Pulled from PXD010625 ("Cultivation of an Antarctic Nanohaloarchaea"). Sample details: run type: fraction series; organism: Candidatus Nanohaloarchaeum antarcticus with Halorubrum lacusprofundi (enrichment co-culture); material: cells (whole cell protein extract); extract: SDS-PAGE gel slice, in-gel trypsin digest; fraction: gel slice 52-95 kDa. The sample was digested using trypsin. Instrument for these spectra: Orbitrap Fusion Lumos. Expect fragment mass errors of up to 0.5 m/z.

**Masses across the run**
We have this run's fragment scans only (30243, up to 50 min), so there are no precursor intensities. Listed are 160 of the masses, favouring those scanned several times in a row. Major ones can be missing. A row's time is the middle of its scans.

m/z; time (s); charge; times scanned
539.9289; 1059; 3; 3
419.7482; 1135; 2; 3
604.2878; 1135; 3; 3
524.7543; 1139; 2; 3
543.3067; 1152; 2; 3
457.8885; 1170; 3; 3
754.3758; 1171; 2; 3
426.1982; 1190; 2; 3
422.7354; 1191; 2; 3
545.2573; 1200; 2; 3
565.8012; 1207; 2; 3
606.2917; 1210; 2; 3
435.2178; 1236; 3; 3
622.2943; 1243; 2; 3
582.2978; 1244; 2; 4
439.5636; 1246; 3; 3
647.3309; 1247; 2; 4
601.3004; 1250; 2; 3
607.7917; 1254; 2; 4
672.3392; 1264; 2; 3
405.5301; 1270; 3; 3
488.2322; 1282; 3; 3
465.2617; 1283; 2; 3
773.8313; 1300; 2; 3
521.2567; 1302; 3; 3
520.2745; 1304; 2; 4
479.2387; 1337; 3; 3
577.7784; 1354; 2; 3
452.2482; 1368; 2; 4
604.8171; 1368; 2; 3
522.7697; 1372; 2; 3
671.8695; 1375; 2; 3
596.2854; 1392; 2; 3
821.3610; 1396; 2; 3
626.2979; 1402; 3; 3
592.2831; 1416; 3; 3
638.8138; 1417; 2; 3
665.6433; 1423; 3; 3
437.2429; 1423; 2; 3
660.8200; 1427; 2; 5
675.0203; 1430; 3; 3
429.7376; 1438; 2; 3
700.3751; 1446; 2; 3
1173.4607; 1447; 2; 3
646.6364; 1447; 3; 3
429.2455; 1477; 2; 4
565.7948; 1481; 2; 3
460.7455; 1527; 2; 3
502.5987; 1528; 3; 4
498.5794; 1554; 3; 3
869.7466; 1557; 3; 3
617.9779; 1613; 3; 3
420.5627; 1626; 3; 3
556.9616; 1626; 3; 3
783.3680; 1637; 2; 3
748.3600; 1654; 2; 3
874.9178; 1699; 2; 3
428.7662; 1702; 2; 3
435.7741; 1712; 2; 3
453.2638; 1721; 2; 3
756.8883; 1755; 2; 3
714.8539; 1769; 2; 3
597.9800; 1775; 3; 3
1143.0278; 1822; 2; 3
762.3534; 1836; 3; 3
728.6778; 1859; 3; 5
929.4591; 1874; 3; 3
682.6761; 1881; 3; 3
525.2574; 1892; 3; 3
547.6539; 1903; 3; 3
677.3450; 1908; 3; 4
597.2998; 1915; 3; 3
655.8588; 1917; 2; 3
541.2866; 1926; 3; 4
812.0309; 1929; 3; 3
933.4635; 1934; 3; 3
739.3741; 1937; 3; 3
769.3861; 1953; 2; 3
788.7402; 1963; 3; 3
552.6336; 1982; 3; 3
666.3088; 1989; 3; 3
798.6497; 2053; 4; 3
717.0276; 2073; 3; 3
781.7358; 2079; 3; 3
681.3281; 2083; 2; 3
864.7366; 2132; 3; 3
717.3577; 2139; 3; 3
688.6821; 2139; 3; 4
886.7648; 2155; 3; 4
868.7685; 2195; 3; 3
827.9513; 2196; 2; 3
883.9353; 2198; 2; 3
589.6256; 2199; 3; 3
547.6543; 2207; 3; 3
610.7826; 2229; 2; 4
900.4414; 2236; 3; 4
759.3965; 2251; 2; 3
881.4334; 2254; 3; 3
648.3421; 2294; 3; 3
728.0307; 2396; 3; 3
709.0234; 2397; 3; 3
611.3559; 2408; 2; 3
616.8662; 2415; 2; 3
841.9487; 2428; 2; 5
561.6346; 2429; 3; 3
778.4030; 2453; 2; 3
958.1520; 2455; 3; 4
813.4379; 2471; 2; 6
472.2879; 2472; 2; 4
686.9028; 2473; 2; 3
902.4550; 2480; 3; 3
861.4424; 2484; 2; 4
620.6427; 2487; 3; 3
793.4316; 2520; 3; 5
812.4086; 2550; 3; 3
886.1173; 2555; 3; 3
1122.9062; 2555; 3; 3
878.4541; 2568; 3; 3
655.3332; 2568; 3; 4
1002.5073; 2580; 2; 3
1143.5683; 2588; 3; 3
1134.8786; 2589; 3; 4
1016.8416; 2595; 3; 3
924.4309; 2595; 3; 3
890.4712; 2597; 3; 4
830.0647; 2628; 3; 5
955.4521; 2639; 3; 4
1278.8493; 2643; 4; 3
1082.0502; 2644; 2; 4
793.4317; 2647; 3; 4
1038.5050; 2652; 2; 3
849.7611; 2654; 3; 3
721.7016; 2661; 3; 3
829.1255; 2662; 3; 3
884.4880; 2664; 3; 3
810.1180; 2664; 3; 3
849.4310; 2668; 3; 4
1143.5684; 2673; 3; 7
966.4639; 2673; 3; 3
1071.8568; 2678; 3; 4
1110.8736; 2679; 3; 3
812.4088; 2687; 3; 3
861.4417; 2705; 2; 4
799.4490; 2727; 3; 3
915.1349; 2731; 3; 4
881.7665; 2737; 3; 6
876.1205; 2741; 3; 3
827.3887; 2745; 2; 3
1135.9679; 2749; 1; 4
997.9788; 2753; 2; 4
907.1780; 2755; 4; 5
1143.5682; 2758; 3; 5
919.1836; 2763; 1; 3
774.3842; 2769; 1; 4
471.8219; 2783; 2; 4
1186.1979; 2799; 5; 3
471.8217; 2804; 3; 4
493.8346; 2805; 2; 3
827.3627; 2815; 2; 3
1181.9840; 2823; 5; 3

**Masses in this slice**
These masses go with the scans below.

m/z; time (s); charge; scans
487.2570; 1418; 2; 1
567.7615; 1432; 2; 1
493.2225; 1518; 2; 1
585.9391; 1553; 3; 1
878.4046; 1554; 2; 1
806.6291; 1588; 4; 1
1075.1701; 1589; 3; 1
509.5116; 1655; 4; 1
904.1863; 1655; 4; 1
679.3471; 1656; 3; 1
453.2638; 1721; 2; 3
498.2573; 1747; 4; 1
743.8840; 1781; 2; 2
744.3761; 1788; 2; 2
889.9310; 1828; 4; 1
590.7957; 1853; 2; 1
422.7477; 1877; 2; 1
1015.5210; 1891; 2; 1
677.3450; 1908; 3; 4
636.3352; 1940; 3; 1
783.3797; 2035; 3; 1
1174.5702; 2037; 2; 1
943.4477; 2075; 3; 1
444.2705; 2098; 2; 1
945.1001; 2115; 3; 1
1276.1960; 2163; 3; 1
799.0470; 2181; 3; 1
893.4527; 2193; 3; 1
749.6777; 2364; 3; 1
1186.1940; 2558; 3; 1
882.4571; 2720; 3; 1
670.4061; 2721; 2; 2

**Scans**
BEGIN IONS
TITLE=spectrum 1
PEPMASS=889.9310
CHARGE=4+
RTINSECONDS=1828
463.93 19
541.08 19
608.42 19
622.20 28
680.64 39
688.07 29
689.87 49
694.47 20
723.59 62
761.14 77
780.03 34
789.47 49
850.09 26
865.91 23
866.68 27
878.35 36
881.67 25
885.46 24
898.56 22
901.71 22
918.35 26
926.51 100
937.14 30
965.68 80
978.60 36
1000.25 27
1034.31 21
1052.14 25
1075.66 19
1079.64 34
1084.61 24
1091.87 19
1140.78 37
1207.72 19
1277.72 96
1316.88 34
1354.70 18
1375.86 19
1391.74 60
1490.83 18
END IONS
Matched peaks: 694.47 = y8, 978.60 = y12, 1079.64 = y13 +T, 1277.72 = y15 +PT, 1391.74 = y16 +N, 1490.83 = y17 +V, 878.35 = y20++ +AGH, 1000.25 = y23++ +GDA, 789.47 = b7, 926.51 = b8 +H, 463.93 = b8++, 541.08 = b10++ +PG, 688.07 = b12++ +YM, 723.59 = b13++ +A, 780.03 = b14++ +I, 865.91 = b16++ +GD, 901.71 = b17++ +A, 937.14 = b18++ +A, 965.68 = b19++ +G, 1034.31 = b20++ +H, 689.87 = b20+++, 1140.78 = b22++ +VN, 761.14 = b22+++, 898.56 = a8 or b27+++, 1375.86 = b28++ or y30-H2O++, 885.46 = prec-H2O++++
Possible peptides:
- RPYDSAVHPGYMAIGDAAGHVNPTTGGGIAGAAYGGK - very strong, 99%

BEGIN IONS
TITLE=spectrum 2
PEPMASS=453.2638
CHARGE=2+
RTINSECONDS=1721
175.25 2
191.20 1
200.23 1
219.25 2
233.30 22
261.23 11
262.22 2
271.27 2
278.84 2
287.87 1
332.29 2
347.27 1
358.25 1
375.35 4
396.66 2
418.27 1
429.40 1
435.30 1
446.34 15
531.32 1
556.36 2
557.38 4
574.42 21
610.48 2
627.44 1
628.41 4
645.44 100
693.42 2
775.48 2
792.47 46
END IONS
Matched peaks: 375.35 = y3 +LSR, 446.34 = y4 +A, 574.42 = y5 +Q, 645.44 = y6 +A, 792.47 = y7 +F, 261.23 = b2 +IF, 332.29 = b3 +A, 557.38 = y5-NH3, 628.41 = y6-NH3, 775.48 = y7-NH3, 233.30 = a2
Possible peptides:
- IFAQALSR - very strong, 99%

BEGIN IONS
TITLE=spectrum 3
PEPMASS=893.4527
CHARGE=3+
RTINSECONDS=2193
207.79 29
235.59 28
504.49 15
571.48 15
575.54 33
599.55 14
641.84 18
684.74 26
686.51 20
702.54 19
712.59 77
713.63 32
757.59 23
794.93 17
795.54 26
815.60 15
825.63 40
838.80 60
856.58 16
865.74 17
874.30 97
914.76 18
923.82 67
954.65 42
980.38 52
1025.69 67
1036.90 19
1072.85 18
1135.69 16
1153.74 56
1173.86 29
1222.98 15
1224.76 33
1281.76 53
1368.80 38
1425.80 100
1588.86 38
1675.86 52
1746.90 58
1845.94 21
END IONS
Matched peaks: 504.49 = y4, 575.54 = y5 +A, 712.59 = y6 +H, 825.63 = y7 +I, 954.65 = y8 +E, 1025.69 = y9 +A, 1153.74 = y10 +Q, 1224.76 = y11 +A, 1281.76 = y12 +G, 1368.80 = y13 +S, 684.74 = y13++, 1425.80 = y14 +G, 1588.86 = y15 +Y, 794.93 = y15++, 1675.86 = y16 +S, 838.80 = y16++, 1746.90 = y17 +A, 874.30 = y17++, 1845.94 = y18 +V, 923.82 = y18++, 980.38 = y19++ +L, 1036.90 = y20++ +L, 1222.98 = y24++, 865.74 = y17-NH3++, 757.59 = y22-H2O+++, 702.54 = b7-H2O, 815.60 = b8-H2O or y24+++, 914.76 = y18-H2O++ or b9-H2O, 1135.69 = y10-H2O or y22-H2O++
Possible peptides:
- SFVGDTLLVASYGSGAQAEIHAETVR - very strong, 99%

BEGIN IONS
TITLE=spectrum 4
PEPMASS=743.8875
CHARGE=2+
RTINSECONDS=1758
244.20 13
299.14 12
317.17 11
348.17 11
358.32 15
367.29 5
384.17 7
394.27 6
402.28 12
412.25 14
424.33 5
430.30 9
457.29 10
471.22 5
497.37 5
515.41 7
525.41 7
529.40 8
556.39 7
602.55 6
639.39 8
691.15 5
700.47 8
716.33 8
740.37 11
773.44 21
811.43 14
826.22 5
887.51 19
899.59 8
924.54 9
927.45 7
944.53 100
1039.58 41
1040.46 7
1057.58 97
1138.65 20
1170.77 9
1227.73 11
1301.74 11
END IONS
Matched peaks: 244.20 = y2 +PK, 358.32 = y3 +N, 457.29 = y4 +V, 556.39 = y5 +V, 716.33 = y6 +C(cam), 773.44 = y7 +G, 887.51 = y8 +N, 944.53 = y9 +G, 1057.58 = y10 +L, 529.40 = y10++, 1170.77 = y11 +I, 1227.73 = y12 +G, 317.17 = b4, 430.30 = b5 +I, 927.45 = y9-NH3, 1039.58 = y10-H2O, 299.14 = b4-H2O, 412.25 = b5-H2O, 525.41 = b6-H2O, 402.28 = a5, 515.41 = a6, 1040.46 = y10-H2O M+1
Possible peptides:
- GTTGILGNGC(cam)VVNPK - very strong, 99%

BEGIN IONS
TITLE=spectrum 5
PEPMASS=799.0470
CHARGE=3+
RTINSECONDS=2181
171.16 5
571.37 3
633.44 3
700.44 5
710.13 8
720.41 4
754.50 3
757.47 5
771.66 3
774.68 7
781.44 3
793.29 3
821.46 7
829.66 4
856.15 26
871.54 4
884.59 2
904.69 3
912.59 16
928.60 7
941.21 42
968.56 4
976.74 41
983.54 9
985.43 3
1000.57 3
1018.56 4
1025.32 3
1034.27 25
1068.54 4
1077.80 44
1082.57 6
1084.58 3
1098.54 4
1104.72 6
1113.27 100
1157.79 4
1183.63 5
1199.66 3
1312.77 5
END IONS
Matched peaks: 871.54 = y7, 1000.57 = y8 +E, 710.13 = y12++, 774.68 = y13++ +E, 856.15 = y14++ +Y, 912.59 = y15++ +L, 941.21 = y16++ +G, 976.74 = y17++ +A, 1034.27 = y18++ +D, 1077.80 = y19++ +S, 1113.27 = y20++ +A, 171.16 = b2 +AV, 904.69 = b18++, 700.44 = y5-NH3, 983.54 = y8-NH3, 1183.63 = y10-NH3, 1068.54 = y19-H2O++, 793.29 = prec-H2O+++
Possible peptides:
- AVASDAGLYEAFAEEGPEAWRR - very strong, 99%

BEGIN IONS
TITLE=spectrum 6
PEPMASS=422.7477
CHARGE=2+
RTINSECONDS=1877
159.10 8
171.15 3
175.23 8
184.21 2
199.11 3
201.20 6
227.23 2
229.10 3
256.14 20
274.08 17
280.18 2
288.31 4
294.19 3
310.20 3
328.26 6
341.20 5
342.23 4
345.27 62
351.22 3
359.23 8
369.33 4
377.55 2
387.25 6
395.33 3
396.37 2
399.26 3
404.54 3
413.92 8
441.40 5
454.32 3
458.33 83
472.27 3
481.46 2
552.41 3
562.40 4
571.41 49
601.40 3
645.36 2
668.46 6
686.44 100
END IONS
Matched peaks: 175.23 = y1 +R, 288.31 = y2 +I, 345.27 = y3 +G, 458.33 = y4 +L, 571.41 = y5 +L, 686.44 = y6 +D, 159.10 = b2 +GT, 274.08 = b3 +D, 387.25 = b4 +L, 328.26 = y3-NH3, 441.40 = y4-NH3, 668.46 = y6-H2O, 256.14 = b3-H2O, 359.23 = a4, 472.27 = a5
Possible peptides:
- GTDLLGIR - strong, 90%

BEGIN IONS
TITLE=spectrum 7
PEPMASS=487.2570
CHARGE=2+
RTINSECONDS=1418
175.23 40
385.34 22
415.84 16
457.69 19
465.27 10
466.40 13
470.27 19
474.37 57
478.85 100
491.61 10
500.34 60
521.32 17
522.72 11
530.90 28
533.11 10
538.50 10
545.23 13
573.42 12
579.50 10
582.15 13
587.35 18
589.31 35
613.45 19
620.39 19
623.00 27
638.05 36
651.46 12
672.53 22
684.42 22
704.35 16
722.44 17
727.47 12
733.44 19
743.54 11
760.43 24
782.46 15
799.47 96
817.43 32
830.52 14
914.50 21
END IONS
Matched peaks: 175.23 = y1 +R, 474.37 = y4 +LAD, 589.31 = y5 +D, 704.35 = y6 +D, 817.43 = y7 +L, 385.34 = b3 +RLD, 500.34 = b4 +D, 613.45 = b5 +L, 684.42 = b6 +A, 799.47 = b7 +D, 782.46 = b7-NH3
Possible peptides:
- RLDDLADR - very strong, 99%

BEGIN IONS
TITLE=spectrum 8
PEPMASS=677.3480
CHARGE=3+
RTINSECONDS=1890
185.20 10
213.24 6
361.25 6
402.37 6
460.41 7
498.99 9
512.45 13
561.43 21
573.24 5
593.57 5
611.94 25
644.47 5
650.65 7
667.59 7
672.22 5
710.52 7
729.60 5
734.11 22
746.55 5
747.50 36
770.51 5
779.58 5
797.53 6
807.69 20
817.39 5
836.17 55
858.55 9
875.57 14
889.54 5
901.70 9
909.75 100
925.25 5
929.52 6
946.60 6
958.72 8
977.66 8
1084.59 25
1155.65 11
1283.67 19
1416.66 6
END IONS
Matched peaks: 361.25 = y3 +SVR, 460.41 = y4 +V, 561.43 = y5 +T, 747.50 = y6 +W, 875.57 = y7 +Q, 946.60 = y8 +A, 512.45 = b4, 710.52 = b6 +PT, 797.53 = b7 +S, 1084.59 = b10 +DGD, 1155.65 = b11 +A, 1283.67 = b12 +Q, 729.60 = y6-H2O, 858.55 = y7-NH3, 929.52 = y8-NH3, 779.58 = b7-H2O
Possible peptides:
- IRIEPTSDGDAQWTVSVR - very strong, 99%

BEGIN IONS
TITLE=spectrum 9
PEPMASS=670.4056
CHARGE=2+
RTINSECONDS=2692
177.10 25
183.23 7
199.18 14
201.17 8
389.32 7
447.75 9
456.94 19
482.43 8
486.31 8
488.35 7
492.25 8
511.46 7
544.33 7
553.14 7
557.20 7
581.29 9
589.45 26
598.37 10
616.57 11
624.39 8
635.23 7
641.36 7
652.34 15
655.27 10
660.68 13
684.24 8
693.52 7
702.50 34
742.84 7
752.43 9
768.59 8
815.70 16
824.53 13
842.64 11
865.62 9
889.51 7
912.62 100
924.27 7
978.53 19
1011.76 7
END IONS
Matched peaks: none made
Possible peptides: none found

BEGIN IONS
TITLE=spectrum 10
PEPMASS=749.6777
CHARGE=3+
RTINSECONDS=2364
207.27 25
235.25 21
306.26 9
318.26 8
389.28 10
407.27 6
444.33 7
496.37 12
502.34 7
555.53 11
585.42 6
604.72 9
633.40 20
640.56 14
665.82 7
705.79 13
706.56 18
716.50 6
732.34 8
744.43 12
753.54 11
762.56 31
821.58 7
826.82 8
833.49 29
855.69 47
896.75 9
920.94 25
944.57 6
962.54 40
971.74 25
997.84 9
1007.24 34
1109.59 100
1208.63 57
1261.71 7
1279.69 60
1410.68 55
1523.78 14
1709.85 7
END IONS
Matched peaks: 496.37 = y4, 633.40 = y5 +H, 833.49 = y7 +AE, 962.54 = y8 +E, 1109.59 = y9 +F, 555.53 = y9++, 1208.63 = y10 +V, 604.72 = y10++, 1279.69 = y11 +A, 640.56 = y11++, 1410.68 = y12 +M, 705.79 = y12++, 1523.78 = y13 +I, 826.82 = y14++ +E, 1709.85 = y15 +G, 855.69 = y15++, 920.94 = y16++ +M, 971.74 = y17++ +T, 1007.24 = y18++ +A, 235.25 = b2 +AY, 306.26 = b3 +A, 407.27 = b4 +T, 744.43 = y6-H2O, 944.57 = y8-H2O, 1261.71 = y11-H2O, 753.54 = y13-H2O++, 665.82 = y18-H2O+++, 389.28 = b4-H2O, 207.27 = a2, 762.56 = y13++ or y6
Possible peptides:
- AYATMGEIMAVFEAEHGTYR - very strong, 99%

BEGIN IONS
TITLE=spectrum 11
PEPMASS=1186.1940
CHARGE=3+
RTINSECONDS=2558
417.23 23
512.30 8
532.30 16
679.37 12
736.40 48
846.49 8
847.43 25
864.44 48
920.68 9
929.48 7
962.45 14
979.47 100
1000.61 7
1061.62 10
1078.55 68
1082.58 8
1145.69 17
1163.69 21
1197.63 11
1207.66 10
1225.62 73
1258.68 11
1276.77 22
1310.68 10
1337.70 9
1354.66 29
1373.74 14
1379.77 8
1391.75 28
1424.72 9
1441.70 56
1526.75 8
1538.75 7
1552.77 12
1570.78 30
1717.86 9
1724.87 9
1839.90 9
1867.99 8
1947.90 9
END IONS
Matched peaks: 417.23 = y3 +QNR, 532.30 = y4 +D, 679.37 = y5 +F, 736.40 = y6 +G, 864.44 = y7 +Q, 979.47 = y8 +D, 1078.55 = y9 +V, 1225.62 = y10 +F, 1354.66 = y11 +E, 1441.70 = y12 +S, 1570.78 = y13 +E, 1717.86 = y14 +F, 1947.90 = y16 +DD, 1197.63 = y20++, 1000.61 = b9, 1163.69 = b10 +Y, 1276.77 = b11 +L, 1391.75 = b12 +D, 1538.75 = b13 +F, 1724.87 = b15 +AD, 1839.90 = b16 +D, 920.68 = b16++, 846.49 = y7-H2O, 847.43 = y7-NH3, 962.45 = y8-NH3, 1061.62 = y9-NH3, 1207.66 = y10-H2O, 1337.70 = y11-NH3, 1424.72 = y12-NH3, 1552.77 = y13-H2O, 512.30 = b5-H2O, 1145.69 = b10-H2O, 1258.68 = b11-H2O, 1373.74 = b12-H2O
Possible peptides:
- EALSELDNKYLDFADDFESEFVDQGFDQNR - very strong, 99%

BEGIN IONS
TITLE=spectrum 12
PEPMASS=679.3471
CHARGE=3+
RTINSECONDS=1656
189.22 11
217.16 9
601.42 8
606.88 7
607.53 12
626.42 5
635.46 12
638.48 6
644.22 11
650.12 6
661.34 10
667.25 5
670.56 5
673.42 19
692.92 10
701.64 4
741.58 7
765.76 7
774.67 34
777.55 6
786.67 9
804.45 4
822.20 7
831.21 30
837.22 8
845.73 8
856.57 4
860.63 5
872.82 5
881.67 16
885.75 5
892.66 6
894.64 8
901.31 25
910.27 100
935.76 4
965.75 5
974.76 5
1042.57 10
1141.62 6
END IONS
Matched peaks: 741.58 = y6, 856.57 = y7 +D, 1042.57 = y8 +W, 1141.62 = y9 +V, 635.46 = y10++ +K, 692.92 = y11++ +D, 774.67 = y12++ +Y, 831.21 = y13++ +L, 881.67 = y14++ +T, 910.27 = y15++ +G, 974.76 = y16++ +E, 217.16 = b2 +SE, 626.42 = y10-H2O++, 822.20 = y13-H2O++, 901.31 = y15-H2O++, 644.22 = y16-H2O+++, 885.75 = b15-H2O++, 189.22 = a2, 673.42 = prec-H2O+++
Possible peptides:
- SEGTLYDKVWDRHTVTK as its M+1 isotope - very strong, 99%

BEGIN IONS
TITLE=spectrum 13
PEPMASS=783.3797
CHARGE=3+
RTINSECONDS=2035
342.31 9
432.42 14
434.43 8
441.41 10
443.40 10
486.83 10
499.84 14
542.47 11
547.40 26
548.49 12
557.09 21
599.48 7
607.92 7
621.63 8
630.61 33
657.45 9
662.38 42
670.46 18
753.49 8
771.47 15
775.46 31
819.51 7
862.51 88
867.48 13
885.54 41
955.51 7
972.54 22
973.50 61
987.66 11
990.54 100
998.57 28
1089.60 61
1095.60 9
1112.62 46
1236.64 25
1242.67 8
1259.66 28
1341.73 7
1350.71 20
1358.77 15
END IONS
Matched peaks: 432.42 = y4, 547.40 = y5 +D, 662.38 = y6 +D, 775.46 = y7 +I, 862.51 = y8 +S, 990.54 = y9 +Q, 1089.60 = y10 +V, 1236.64 = y11 +F, 1350.71 = y12 +N, 342.31 = b3 +FGH, 441.41 = b4 +V, 542.47 = b5 +T, 599.48 = b6 +G, 670.46 = b7 +A, 771.47 = b8 +T, 885.54 = b9 +N, 443.40 = b9++, 998.57 = b10 +L, 499.84 = b10++, 1112.62 = b11 +N, 557.09 = b11++, 1259.66 = b12 +F, 630.61 = b12++, 1358.77 = b13 +V, 972.54 = y9-H2O, 973.50 = y9-NH3, 753.49 = b8-H2O, 867.48 = b9-H2O, 434.43 = b9-H2O++, 1095.60 = b11-NH3, 1242.67 = b12-NH3, 621.63 = b12-H2O++, 1341.73 = b13-NH3, 548.49 = y5 M+1
Possible peptides:
- FGHVTGATNLNFVQSIDDEAGR - very strong, 99%

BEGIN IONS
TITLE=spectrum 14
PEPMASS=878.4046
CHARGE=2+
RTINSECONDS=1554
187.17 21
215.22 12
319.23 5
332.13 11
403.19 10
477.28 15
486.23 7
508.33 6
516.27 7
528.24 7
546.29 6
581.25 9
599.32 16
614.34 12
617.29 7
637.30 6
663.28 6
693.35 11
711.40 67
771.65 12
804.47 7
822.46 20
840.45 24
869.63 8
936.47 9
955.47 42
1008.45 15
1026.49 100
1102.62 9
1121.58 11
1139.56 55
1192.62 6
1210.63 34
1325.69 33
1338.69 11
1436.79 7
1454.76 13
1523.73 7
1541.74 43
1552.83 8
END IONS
Matched peaks: 319.23 = y3 +DGK, 477.28 = y5 +SA, 614.34 = y6 +H, 711.40 = y7 +P, 840.45 = y8 +E, 955.47 = y9 +D, 1026.49 = y10 +A, 1139.56 = y11 +L, 1210.63 = y12 +A, 1325.69 = y13 +D, 663.28 = y13++, 1454.76 = y14 +E, 1541.74 = y15 +S, 771.65 = y15++, 215.22 = b2 +TL, 546.29 = b5 +SED, 617.29 = b6 +A, 1552.83 = b15, 693.35 = y7-H2O, 822.46 = y8-H2O, 1008.45 = y10-H2O, 1121.58 = y11-H2O, 1192.62 = y12-H2O, 1436.79 = y14-H2O, 1523.73 = y15-H2O, 528.24 = b5-H2O, 599.32 = b6-H2O, 403.19 = a4, 1338.69 = a13, 187.17 = a2 or y2-NH3, 869.63 = prec-H2O++
Possible peptides:
- TLSEDALADEPHSADGK - very strong, 99%

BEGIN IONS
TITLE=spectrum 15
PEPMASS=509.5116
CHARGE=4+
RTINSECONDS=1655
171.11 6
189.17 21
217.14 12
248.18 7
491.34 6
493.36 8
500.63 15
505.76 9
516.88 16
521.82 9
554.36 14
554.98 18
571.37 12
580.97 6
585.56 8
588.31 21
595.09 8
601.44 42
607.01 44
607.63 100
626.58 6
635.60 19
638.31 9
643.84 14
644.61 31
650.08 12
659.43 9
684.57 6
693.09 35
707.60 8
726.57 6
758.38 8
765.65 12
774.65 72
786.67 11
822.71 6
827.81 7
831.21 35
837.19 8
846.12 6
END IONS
Matched peaks: 248.18 = y2 +TK, 585.56 = y5 +HTV, 521.82 = y8++ +WDR, 571.37 = y9++ +V, 635.60 = y10++ +K, 693.09 = y11++ +D, 774.65 = y12++ +Y, 516.88 = y12+++, 831.21 = y13++ +L, 554.36 = y13+++, 588.31 = y14+++ +T, 607.01 = y15+++ +G, 650.08 = y16+++ +E, 217.14 = b2 +SE, 626.58 = y10-H2O++, 765.65 = y12-H2O++, 189.17 = a2
Possible peptides:
- SEGTLYDKVWDRHTVTK - very strong, 99%

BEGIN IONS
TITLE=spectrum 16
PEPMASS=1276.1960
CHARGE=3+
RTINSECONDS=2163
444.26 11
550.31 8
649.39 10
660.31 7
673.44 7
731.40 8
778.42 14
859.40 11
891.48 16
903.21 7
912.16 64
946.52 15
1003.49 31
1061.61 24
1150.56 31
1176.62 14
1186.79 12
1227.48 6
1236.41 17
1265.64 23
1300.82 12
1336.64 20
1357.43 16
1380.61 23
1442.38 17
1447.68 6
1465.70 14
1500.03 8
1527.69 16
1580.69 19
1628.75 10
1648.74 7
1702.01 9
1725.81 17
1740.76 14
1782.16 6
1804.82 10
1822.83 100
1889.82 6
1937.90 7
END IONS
Matched peaks: 444.26 = y4, 660.31 = y6 +SE, 731.40 = y7 +A, 859.40 = y9 +GA, 946.52 = y10 +S, 1003.49 = y11 +G, 1150.56 = y12 +F, 1265.64 = y13 +D, 1380.61 = y14 +D, 1527.69 = y15 +F, 1628.75 = y16 +T, 1725.81 = y17 +P, 1822.83 = y18 +P, 912.16 = y18++, 1937.90 = y19 +D, 1186.79 = y22++ +RYD, 1236.41 = y23++ +V, 1300.82 = y24++ +E, 1357.43 = y25++ +L, 1442.38 = y27++ +GL, 1500.03 = y28++ +D, 1702.01 = y31++ +DEC(cam), 1782.16 = y32++ +C(cam), 1227.48 = b10, 1889.82 = b15, 1804.82 = y18-H2O, 903.21 = y18-H2O++
Possible peptides:
- YTC(cam)DEC(cam)DGLLEVRYDDPPTFDDFGSGAASEGPDR - very strong, 99%

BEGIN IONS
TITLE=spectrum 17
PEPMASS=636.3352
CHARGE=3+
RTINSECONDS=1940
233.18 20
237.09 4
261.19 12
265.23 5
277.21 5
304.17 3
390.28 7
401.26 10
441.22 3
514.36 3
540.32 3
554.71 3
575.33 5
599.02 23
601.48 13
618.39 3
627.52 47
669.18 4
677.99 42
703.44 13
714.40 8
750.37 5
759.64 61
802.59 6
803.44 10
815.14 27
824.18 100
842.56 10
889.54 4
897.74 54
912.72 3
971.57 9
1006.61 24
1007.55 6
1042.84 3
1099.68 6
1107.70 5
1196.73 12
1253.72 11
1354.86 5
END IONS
Matched peaks: 304.17 = y2 +ER, 401.26 = y3 +P, 514.36 = y4 +I, 601.48 = y5 +S, 714.40 = y6 +L, 842.56 = y7 +K, 971.57 = y8 +E, 1042.84 = y9 +A, 1099.68 = y10 +G, 1196.73 = y11 +P, 1253.72 = y12 +G, 627.52 = y12++, 1354.86 = y13 +T, 677.99 = y13++, 759.64 = y14++ +Y, 824.18 = y15++ +E, 897.74 = y16++ +F, 261.19 = b2 +IF, 390.28 = b3 +E, 277.21 = b4++ +Y, 802.59 = b15++, 618.39 = y12-H2O++, 750.37 = y14-H2O++, 815.14 = y15-H2O++, 233.18 = a2, 599.02 = y11++ or y16+++
Possible peptides:
- IFEYTGPGAEKLSIPER - very strong, 99%

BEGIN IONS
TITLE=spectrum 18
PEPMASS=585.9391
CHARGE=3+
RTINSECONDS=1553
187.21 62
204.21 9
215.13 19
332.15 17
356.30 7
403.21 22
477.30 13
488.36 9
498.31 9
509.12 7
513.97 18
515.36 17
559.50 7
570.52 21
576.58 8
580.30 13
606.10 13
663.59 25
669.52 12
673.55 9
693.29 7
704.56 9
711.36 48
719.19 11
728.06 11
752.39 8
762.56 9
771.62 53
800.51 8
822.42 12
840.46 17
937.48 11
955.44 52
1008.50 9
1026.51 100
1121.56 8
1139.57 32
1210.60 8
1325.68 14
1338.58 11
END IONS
The same neutral mass as scan 14, at another charge and at about the same time. The peaks in common include scan 14's y8, y9, y10, y11, y12, y13, y13++ and y15++.
Matched peaks: 204.21 = y2 +GK, 477.30 = y5 +SAD, 711.36 = y7 +PH, 356.30 = y7++, 840.46 = y8 +E, 955.44 = y9 +D, 1026.51 = y10 +A, 513.97 = y10++, 1139.57 = y11 +L, 570.52 = y11++, 1210.60 = y12 +A, 606.10 = y12++, 1325.68 = y13 +D, 663.59 = y13++, 728.06 = y14++ +E, 771.62 = y15++ +S, 215.13 = b2 +TL, 693.29 = y7-H2O, 822.42 = y8-H2O, 937.48 = y9-H2O, 1008.50 = y10-H2O, 1121.56 = y11-H2O, 762.56 = y15-H2O++, 187.21 = a2, 580.30 = prec-H2O+++
Possible peptides:
- TLSEDALADEPHSADGK - very strong, 99%

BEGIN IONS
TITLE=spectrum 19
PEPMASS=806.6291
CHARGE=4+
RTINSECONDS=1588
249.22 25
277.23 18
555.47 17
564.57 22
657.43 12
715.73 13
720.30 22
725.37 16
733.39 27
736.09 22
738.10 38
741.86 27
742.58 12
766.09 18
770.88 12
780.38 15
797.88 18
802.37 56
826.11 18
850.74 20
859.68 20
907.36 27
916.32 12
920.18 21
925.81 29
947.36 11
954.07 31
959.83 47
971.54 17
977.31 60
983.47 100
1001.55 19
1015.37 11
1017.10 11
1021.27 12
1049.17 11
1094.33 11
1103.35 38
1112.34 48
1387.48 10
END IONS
Matched peaks: 564.57 = y9++, 657.43 = y11++ +AD, 859.68 = y14++ +C(cam)ED, 916.32 = y15++ +I, 1112.34 = y19++, 741.86 = y19+++, 780.38 = y20+++ +D, 826.11 = y21+++ +H, 925.81 = y24+++ +GNE, 959.83 = y25+++ +T, 277.23 = b2 +YL, 1001.55 = b9, 1049.17 = b19++, 738.10 = b20+++ +N, 977.31 = y26-H2O+++, 249.22 = a2, 947.36 = b17-NH3++ or b17-H2O++, 983.47 = y26+++ or b9-H2O, 802.37 = prec-H2O++++
Possible peptides:
- YLATGNEHDPTGHIC(cam)EDADNRVAQIDRR - strong, 90%

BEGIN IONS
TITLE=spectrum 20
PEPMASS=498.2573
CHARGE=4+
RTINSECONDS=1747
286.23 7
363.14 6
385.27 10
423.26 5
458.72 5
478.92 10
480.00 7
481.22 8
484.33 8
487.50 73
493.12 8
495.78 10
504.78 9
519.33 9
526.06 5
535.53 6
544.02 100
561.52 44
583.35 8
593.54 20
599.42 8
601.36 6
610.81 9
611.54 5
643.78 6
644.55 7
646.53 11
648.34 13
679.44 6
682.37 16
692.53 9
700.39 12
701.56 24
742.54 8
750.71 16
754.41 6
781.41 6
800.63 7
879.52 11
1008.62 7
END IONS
Matched peaks: none made
Possible peptides: no peptide assigned

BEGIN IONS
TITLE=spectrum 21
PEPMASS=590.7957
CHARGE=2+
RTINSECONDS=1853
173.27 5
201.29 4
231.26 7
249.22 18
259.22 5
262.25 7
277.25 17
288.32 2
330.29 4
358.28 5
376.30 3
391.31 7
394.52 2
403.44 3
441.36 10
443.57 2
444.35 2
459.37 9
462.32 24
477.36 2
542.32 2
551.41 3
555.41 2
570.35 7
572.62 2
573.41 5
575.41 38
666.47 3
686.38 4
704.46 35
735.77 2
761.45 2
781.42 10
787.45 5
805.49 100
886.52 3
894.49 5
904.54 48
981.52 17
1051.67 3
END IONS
Matched peaks: 262.25 = y2 +SR, 391.31 = y3 +E, 462.32 = y4 +A, 575.41 = y5 +L, 288.32 = y5++, 704.46 = y6 +E, 805.49 = y7 +T, 403.44 = y7++, 904.54 = y8 +V, 1051.67 = y9 +F, 277.25 = b2 +EF, 376.30 = b3 +V, 477.36 = b4 +T, 444.35 = y4-H2O, 686.38 = y6-H2O, 787.45 = y7-H2O, 886.52 = y8-H2O, 259.22 = b2-H2O, 358.28 = b3-H2O, 459.37 = b4-H2O, 249.22 = a2
Possible peptides:
- EFVTELAESR - very strong, 99%

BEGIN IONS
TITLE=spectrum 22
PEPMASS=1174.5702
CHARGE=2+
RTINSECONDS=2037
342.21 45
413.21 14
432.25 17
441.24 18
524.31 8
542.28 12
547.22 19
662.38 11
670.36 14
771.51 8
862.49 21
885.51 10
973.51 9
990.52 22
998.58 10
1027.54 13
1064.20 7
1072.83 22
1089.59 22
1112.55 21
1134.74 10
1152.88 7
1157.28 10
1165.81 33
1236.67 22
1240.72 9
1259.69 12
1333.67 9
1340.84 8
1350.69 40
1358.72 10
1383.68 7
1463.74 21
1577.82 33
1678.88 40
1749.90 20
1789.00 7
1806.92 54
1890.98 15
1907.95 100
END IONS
Same neutral mass as scan 13, at another charge and at about the same time. The peaks in common include scan 13's y4, y5, y6, y8, y9, y10, y11 and y12.
Matched peaks: 432.25 = y4, 547.22 = y5 +D, 662.38 = y6 +D, 862.49 = y8 +SI, 990.52 = y9 +Q, 1089.59 = y10 +V, 1236.67 = y11 +F, 1350.69 = y12 +N, 1463.74 = y13 +L, 1577.82 = y14 +N, 1678.88 = y15 +T, 1749.90 = y16 +A, 1806.92 = y17 +G, 1907.95 = y18 +T, 1072.83 = y20++ +HV, 342.21 = b3 +FGH, 441.24 = b4 +V, 542.28 = b5 +T, 670.36 = b7 +GA, 771.51 = b8 +T, 885.51 = b9 +N, 998.58 = b10 +L, 1112.55 = b11 +N, 1259.69 = b12 +F, 1358.72 = b13 +V, 973.51 = y9-NH3, 1333.67 = y12-NH3, 1789.00 = y17-H2O, 1890.98 = y18-NH3, 524.31 = b5-H2O, 1340.84 = b13-H2O, 413.21 = a4, 1165.81 = prec-H2O++
Possible peptides:
- FGHVTGATNLNFVQSIDDEAGR - very strong, 99%

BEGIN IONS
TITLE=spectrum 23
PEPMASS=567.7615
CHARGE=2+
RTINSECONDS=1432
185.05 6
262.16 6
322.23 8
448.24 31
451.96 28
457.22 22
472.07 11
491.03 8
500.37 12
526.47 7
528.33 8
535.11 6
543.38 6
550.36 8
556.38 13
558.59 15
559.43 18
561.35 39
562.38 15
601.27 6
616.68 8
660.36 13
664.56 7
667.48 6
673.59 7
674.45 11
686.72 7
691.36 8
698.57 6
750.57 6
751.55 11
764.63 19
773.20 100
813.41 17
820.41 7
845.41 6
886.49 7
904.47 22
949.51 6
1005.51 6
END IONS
Matched peaks: 262.16 = y2 +DK, 448.24 = y4 +GE, 561.35 = y5 +I, 660.36 = y6 +V, 904.47 = y8 +ED, 1005.51 = y9 +T, 543.38 = y5-H2O, 886.49 = y8-H2O, 457.22 = b4-H2O, 556.38 = b5-H2O, 845.41 = a8, 558.59 = prec-H2O++, 562.38 = y5 M+1
Possible peptides:
- ETEDVIGEDK - very strong, 98%

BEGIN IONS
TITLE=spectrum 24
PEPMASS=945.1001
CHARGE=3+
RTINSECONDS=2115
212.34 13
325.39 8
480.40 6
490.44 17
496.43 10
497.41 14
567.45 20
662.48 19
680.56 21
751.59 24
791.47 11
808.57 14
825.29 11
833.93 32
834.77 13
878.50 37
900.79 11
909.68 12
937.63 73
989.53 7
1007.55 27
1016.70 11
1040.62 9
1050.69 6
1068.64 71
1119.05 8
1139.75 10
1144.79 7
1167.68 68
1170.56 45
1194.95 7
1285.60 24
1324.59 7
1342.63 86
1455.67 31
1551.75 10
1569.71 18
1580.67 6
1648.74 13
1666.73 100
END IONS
Matched peaks: 490.44 = y3 +WER, 791.47 = y6 +EGD, 878.50 = y7 +S, 1007.55 = y8 +E, 1170.56 = y9 +Y, 1285.60 = y10 +D, 1342.63 = y11 +G, 1455.67 = y12 +L, 1569.71 = y13 +N, 1666.73 = y14 +P, 833.93 = y14++, 496.43 = b5, 567.45 = b6 +A, 680.56 = b7 +L, 751.59 = b8 +A, 808.57 = b9 +G, 937.63 = b10 +E, 1068.64 = b11 +M, 1167.68 = b12 +V, 989.53 = y8-H2O, 1324.59 = y11-H2O, 1551.75 = y13-H2O, 1648.74 = y14-H2O, 1050.69 = b11-H2O, 909.68 = a10, 1040.62 = a11, 1139.75 = a12, 662.48 = y5 or b7-H2O
Possible peptides:
- STAVHALAGEMVPNLGDYESEGDWER - very strong, 99%

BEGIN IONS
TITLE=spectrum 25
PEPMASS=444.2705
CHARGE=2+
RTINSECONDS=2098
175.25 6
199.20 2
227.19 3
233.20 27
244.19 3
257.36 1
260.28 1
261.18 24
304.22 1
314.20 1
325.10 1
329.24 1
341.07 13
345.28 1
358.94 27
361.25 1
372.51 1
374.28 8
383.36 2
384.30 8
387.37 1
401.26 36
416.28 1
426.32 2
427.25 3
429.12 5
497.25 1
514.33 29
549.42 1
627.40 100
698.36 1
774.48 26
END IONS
Matched peaks: 175.25 = y1 +R, 304.22 = y2 +E, 401.26 = y3 +P, 514.33 = y4 +I, 627.40 = y5 +L, 774.48 = y6 +F, 261.18 = b2 +LF, 374.28 = b3 +L, 384.30 = y3-NH3, 244.19 = b2-NH3, 233.20 = a2
Possible peptides:
- LFLIPER - very strong, 98%

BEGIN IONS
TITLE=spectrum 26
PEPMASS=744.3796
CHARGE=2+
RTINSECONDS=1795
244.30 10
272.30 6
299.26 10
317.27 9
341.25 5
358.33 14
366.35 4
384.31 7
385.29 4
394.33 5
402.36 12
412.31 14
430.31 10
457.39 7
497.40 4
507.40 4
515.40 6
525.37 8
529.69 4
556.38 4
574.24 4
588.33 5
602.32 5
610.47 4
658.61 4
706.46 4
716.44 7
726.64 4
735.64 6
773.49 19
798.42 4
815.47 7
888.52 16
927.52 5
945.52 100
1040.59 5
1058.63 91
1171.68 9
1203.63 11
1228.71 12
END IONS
Compared with scan 4, this peptide measures about 0.98 Da heavier. Recurring here: scan 4's b4, b5, y2, y3, y4, y5, y6 and y7.
Matched peaks: 244.30 = y2 +PK, 358.33 = y3 +N, 457.39 = y4 +V, 556.38 = y5 +V, 716.44 = y6 +C(cam), 773.49 = y7 +G, 888.52 = y8 +N(deam), 945.52 = y9 +G, 1058.63 = y10 +L, 1171.68 = y11 +I, 1228.71 = y12 +G, 317.27 = b4, 430.31 = b5 +I, 341.25 = y3-NH3, 927.52 = y9-H2O, 1040.59 = y10-H2O, 299.26 = b4-H2O, 412.31 = b5-H2O, 525.37 = b6-H2O, 402.36 = a5, 515.40 = a6, 735.64 = prec-H2O++
Possible peptides:
- GTTGILGN(deam)GC(cam)VVNPK - very strong, 99%

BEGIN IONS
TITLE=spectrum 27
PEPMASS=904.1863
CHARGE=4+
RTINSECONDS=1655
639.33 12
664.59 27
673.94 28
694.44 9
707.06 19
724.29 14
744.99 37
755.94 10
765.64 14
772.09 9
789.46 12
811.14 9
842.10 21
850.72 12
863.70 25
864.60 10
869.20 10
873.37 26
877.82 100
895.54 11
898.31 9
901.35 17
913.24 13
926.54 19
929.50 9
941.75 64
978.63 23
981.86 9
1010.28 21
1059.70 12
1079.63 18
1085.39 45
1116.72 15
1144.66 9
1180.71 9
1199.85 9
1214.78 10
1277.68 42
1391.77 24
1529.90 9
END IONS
Matched peaks: 694.44 = y8, 978.63 = y12, 1079.63 = y13 +T, 1180.71 = y14 +T, 1277.68 = y15 +P, 1391.77 = y16 +N, 1085.39 = y24++, 789.46 = b7, 926.54 = b8 +H
Possible peptides:
- RPYDSAVHPGYMAIGDAAGH(cam)VNPTTGGGIAGAAYGGK - very weak, 25%
- anything else - moderate, 75%

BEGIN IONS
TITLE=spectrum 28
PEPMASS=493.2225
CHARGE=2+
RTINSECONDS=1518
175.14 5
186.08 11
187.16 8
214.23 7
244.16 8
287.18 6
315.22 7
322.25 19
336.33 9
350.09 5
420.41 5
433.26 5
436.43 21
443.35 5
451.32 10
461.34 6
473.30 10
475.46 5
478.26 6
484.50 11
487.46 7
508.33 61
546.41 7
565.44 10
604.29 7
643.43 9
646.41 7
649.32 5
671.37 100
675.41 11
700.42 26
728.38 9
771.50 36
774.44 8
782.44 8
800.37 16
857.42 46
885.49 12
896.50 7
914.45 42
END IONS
Matched peaks: 175.14 = y1 +R, 322.25 = y2 +F, 451.32 = y3 +E, 508.33 = y4 +G, 671.37 = y5 +Y, 336.33 = y5++, 800.37 = y6 +E, 857.42 = y7 +G, 914.45 = y8 +G, 186.08 = b3 +AGG, 315.22 = b4 +E, 478.26 = b5 +Y, 433.26 = y3-H2O, 782.44 = y6-H2O, 896.50 = y8-H2O, 646.41 = b7-H2O, 287.18 = a4, 484.50 = prec-H2O++
Possible peptides:
- AGGEYGEFR - very strong, 99%

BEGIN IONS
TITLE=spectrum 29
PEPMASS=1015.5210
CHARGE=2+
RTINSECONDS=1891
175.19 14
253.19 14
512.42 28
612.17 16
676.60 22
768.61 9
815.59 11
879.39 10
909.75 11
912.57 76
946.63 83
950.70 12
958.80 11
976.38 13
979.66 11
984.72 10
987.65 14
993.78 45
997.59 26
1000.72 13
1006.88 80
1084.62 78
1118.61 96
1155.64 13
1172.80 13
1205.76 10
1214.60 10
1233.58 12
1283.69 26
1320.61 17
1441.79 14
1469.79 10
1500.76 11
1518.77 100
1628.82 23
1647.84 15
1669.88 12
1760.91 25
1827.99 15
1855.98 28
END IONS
Same neutral mass as scan 8, in a different charge state and at about the same time. Shared peaks include scan 8's b4, b10, b11, b12 and y8.
Matched peaks: 175.19 = y1 +R, 946.63 = y8, 1118.61 = y10 +GD, 1233.58 = y11 +D, 1320.61 = y12 +S, 1518.77 = y14 +PT, 1647.84 = y15 +E, 1760.91 = y16 +I, 512.42 = b4, 912.57 = b8, 1084.62 = b10 +GD, 1155.64 = b11 +A, 1283.69 = b12 +Q, 1469.79 = b13 +W, 1669.88 = b15 +TV, 1855.98 = b17 +SV, 1500.76 = y14-H2O, 815.59 = y15-H2O++, 253.19 = b2-NH3, 1441.79 = a13, 1827.99 = a17, 1006.88 = prec-H2O++
Possible peptides:
- IRIEPTSDGDAQWTVSVR - very strong, 99%

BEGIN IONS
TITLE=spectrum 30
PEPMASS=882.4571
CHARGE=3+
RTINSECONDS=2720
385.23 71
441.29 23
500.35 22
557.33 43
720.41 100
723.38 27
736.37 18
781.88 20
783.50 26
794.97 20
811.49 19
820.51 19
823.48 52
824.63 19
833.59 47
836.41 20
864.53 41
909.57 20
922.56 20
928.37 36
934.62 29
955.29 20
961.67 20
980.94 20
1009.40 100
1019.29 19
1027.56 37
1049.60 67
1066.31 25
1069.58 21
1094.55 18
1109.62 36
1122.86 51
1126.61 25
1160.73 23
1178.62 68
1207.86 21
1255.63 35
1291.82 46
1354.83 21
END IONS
Matched peaks: 385.23 = y3 +PLR, 500.35 = y4 +D, 557.33 = y5 +G, 720.41 = y6 +Y, 833.59 = y7 +I, 934.62 = y8 +T, 1049.60 = y9 +D, 1178.62 = y10 +E, 1291.82 = y11 +L, 1009.40 = y18++, 928.37 = b9, 1027.56 = b10 +V, 1126.61 = b11 +V, 1255.63 = b12 +E, 1354.83 = b13 +V
Possible peptides:
- LLEADSIDAVVEVLEDTIYGDPLR - very strong, 99%

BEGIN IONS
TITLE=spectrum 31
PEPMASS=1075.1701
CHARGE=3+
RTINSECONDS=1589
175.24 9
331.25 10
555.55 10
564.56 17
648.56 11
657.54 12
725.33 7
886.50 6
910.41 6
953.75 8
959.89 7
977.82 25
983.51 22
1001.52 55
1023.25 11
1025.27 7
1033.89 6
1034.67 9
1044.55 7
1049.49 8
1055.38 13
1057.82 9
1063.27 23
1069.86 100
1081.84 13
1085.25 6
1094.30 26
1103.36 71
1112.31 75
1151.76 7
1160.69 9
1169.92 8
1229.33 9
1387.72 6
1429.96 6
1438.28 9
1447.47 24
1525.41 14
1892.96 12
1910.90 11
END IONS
Same neutral mass as scan 19, at another charge and at about the same time. Shared peaks include scan 19's b9, y9++, y11++ and y19++.
Matched peaks: 175.24 = y1 +R, 331.25 = y2 +R, 564.56 = y9++, 657.54 = y11++ +AD, 1112.31 = y19++, 1169.92 = y20++ +D, 886.50 = b8, 1001.52 = b9 +D, 1910.90 = b17, 1447.47 = b26++, 1525.41 = b27++ +R, 1103.36 = y19-H2O++, 1160.69 = y20-H2O++, 1229.33 = y21-H2O++, 1429.96 = y25-H2O++, 1892.96 = b17-H2O, 1438.28 = b26-H2O++, 983.51 = b9-H2O or y26+++
Possible peptides:
- YLATGNEHDPTGHIC(cam)EDADNRVAQIDRR - strong, 90%

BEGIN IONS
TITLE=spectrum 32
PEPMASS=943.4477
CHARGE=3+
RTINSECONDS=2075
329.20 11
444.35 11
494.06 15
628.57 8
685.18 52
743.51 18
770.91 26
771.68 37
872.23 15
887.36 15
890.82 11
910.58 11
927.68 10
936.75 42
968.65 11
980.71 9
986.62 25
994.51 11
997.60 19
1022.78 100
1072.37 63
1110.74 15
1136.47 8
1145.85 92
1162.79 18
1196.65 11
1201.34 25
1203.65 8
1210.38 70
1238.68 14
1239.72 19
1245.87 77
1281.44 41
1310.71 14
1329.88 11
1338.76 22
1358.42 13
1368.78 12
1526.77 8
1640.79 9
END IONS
Matched peaks: 444.35 = y3 +RIR, 743.51 = y6 +AID, 986.62 = y9 +AGD, 494.06 = y9++, 628.57 = y12++ +GPD, 1368.78 = y13 +L, 685.18 = y13++, 770.91 = y15++ +GD, 872.23 = y17++ +SD, 936.75 = y18++ +E, 1022.78 = y20++ +GD, 1072.37 = y21++ +V, 1145.85 = y22++ +F, 1210.38 = y23++ +E, 1245.87 = y24++ +A, 1281.44 = y25++ +A, 1329.88 = y26++ +P, 1358.42 = y27++ +G, 968.65 = y9-H2O, 1238.68 = y12-NH3, 927.68 = y18-H2O++, 1136.47 = y22-H2O++, 1201.34 = y23-H2O++
Possible peptides:
- LGPAAEFVGDESDGDLGPDAGDAIDRIR - very strong, 99%

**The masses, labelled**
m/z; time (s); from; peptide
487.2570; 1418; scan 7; RLDDLADR
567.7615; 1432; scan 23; ETEDVIGEDK
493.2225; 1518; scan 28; AGGEYGEFR
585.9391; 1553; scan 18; TLSEDALADEPHSADGK
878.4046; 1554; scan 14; TLSEDALADEPHSADGK
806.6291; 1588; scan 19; YLATGNEHDPTGHIC(cam)EDADNRVAQIDRR
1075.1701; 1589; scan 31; YLATGNEHDPTGHIC(cam)EDADNRVAQIDRR
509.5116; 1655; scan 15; SEGTLYDKVWDRHTVTK
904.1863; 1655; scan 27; RPYDSAVHPGYMAIGDAAGH(cam)VNPTTGGGIAGAAYGGK (only a guess)
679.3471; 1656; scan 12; SEGTLYDKVWDRHTVTK as its M+1 isotope
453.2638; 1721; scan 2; IFAQALSR
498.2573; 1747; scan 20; unassigned
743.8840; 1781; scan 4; GTTGILGNGC(cam)VVNPK
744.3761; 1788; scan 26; GTTGILGN(deam)GC(cam)VVNPK
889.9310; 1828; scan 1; RPYDSAVHPGYMAIGDAAGHVNPTTGGGIAGAAYGGK
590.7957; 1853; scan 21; EFVTELAESR
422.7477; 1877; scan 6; GTDLLGIR
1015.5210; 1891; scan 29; IRIEPTSDGDAQWTVSVR
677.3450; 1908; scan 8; IRIEPTSDGDAQWTVSVR
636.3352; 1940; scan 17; IFEYTGPGAEKLSIPER
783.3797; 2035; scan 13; FGHVTGATNLNFVQSIDDEAGR
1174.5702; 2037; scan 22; FGHVTGATNLNFVQSIDDEAGR
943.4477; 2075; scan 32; LGPAAEFVGDESDGDLGPDAGDAIDRIR
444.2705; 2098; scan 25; LFLIPER
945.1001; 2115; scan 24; STAVHALAGEMVPNLGDYESEGDWER
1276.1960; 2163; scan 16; YTC(cam)DEC(cam)DGLLEVRYDDPPTFDDFGSGAASEGPDR
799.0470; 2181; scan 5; AVASDAGLYEAFAEEGPEAWRR
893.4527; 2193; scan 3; SFVGDTLLVASYGSGAQAEIHAETVR
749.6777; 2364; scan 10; AYATMGEIMAVFEAEHGTYR
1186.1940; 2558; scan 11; EALSELDNKYLDFADDFESEFVDQGFDQNR
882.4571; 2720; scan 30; LLEADSIDAVVEVLEDTIYGDPLR
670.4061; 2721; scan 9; unassigned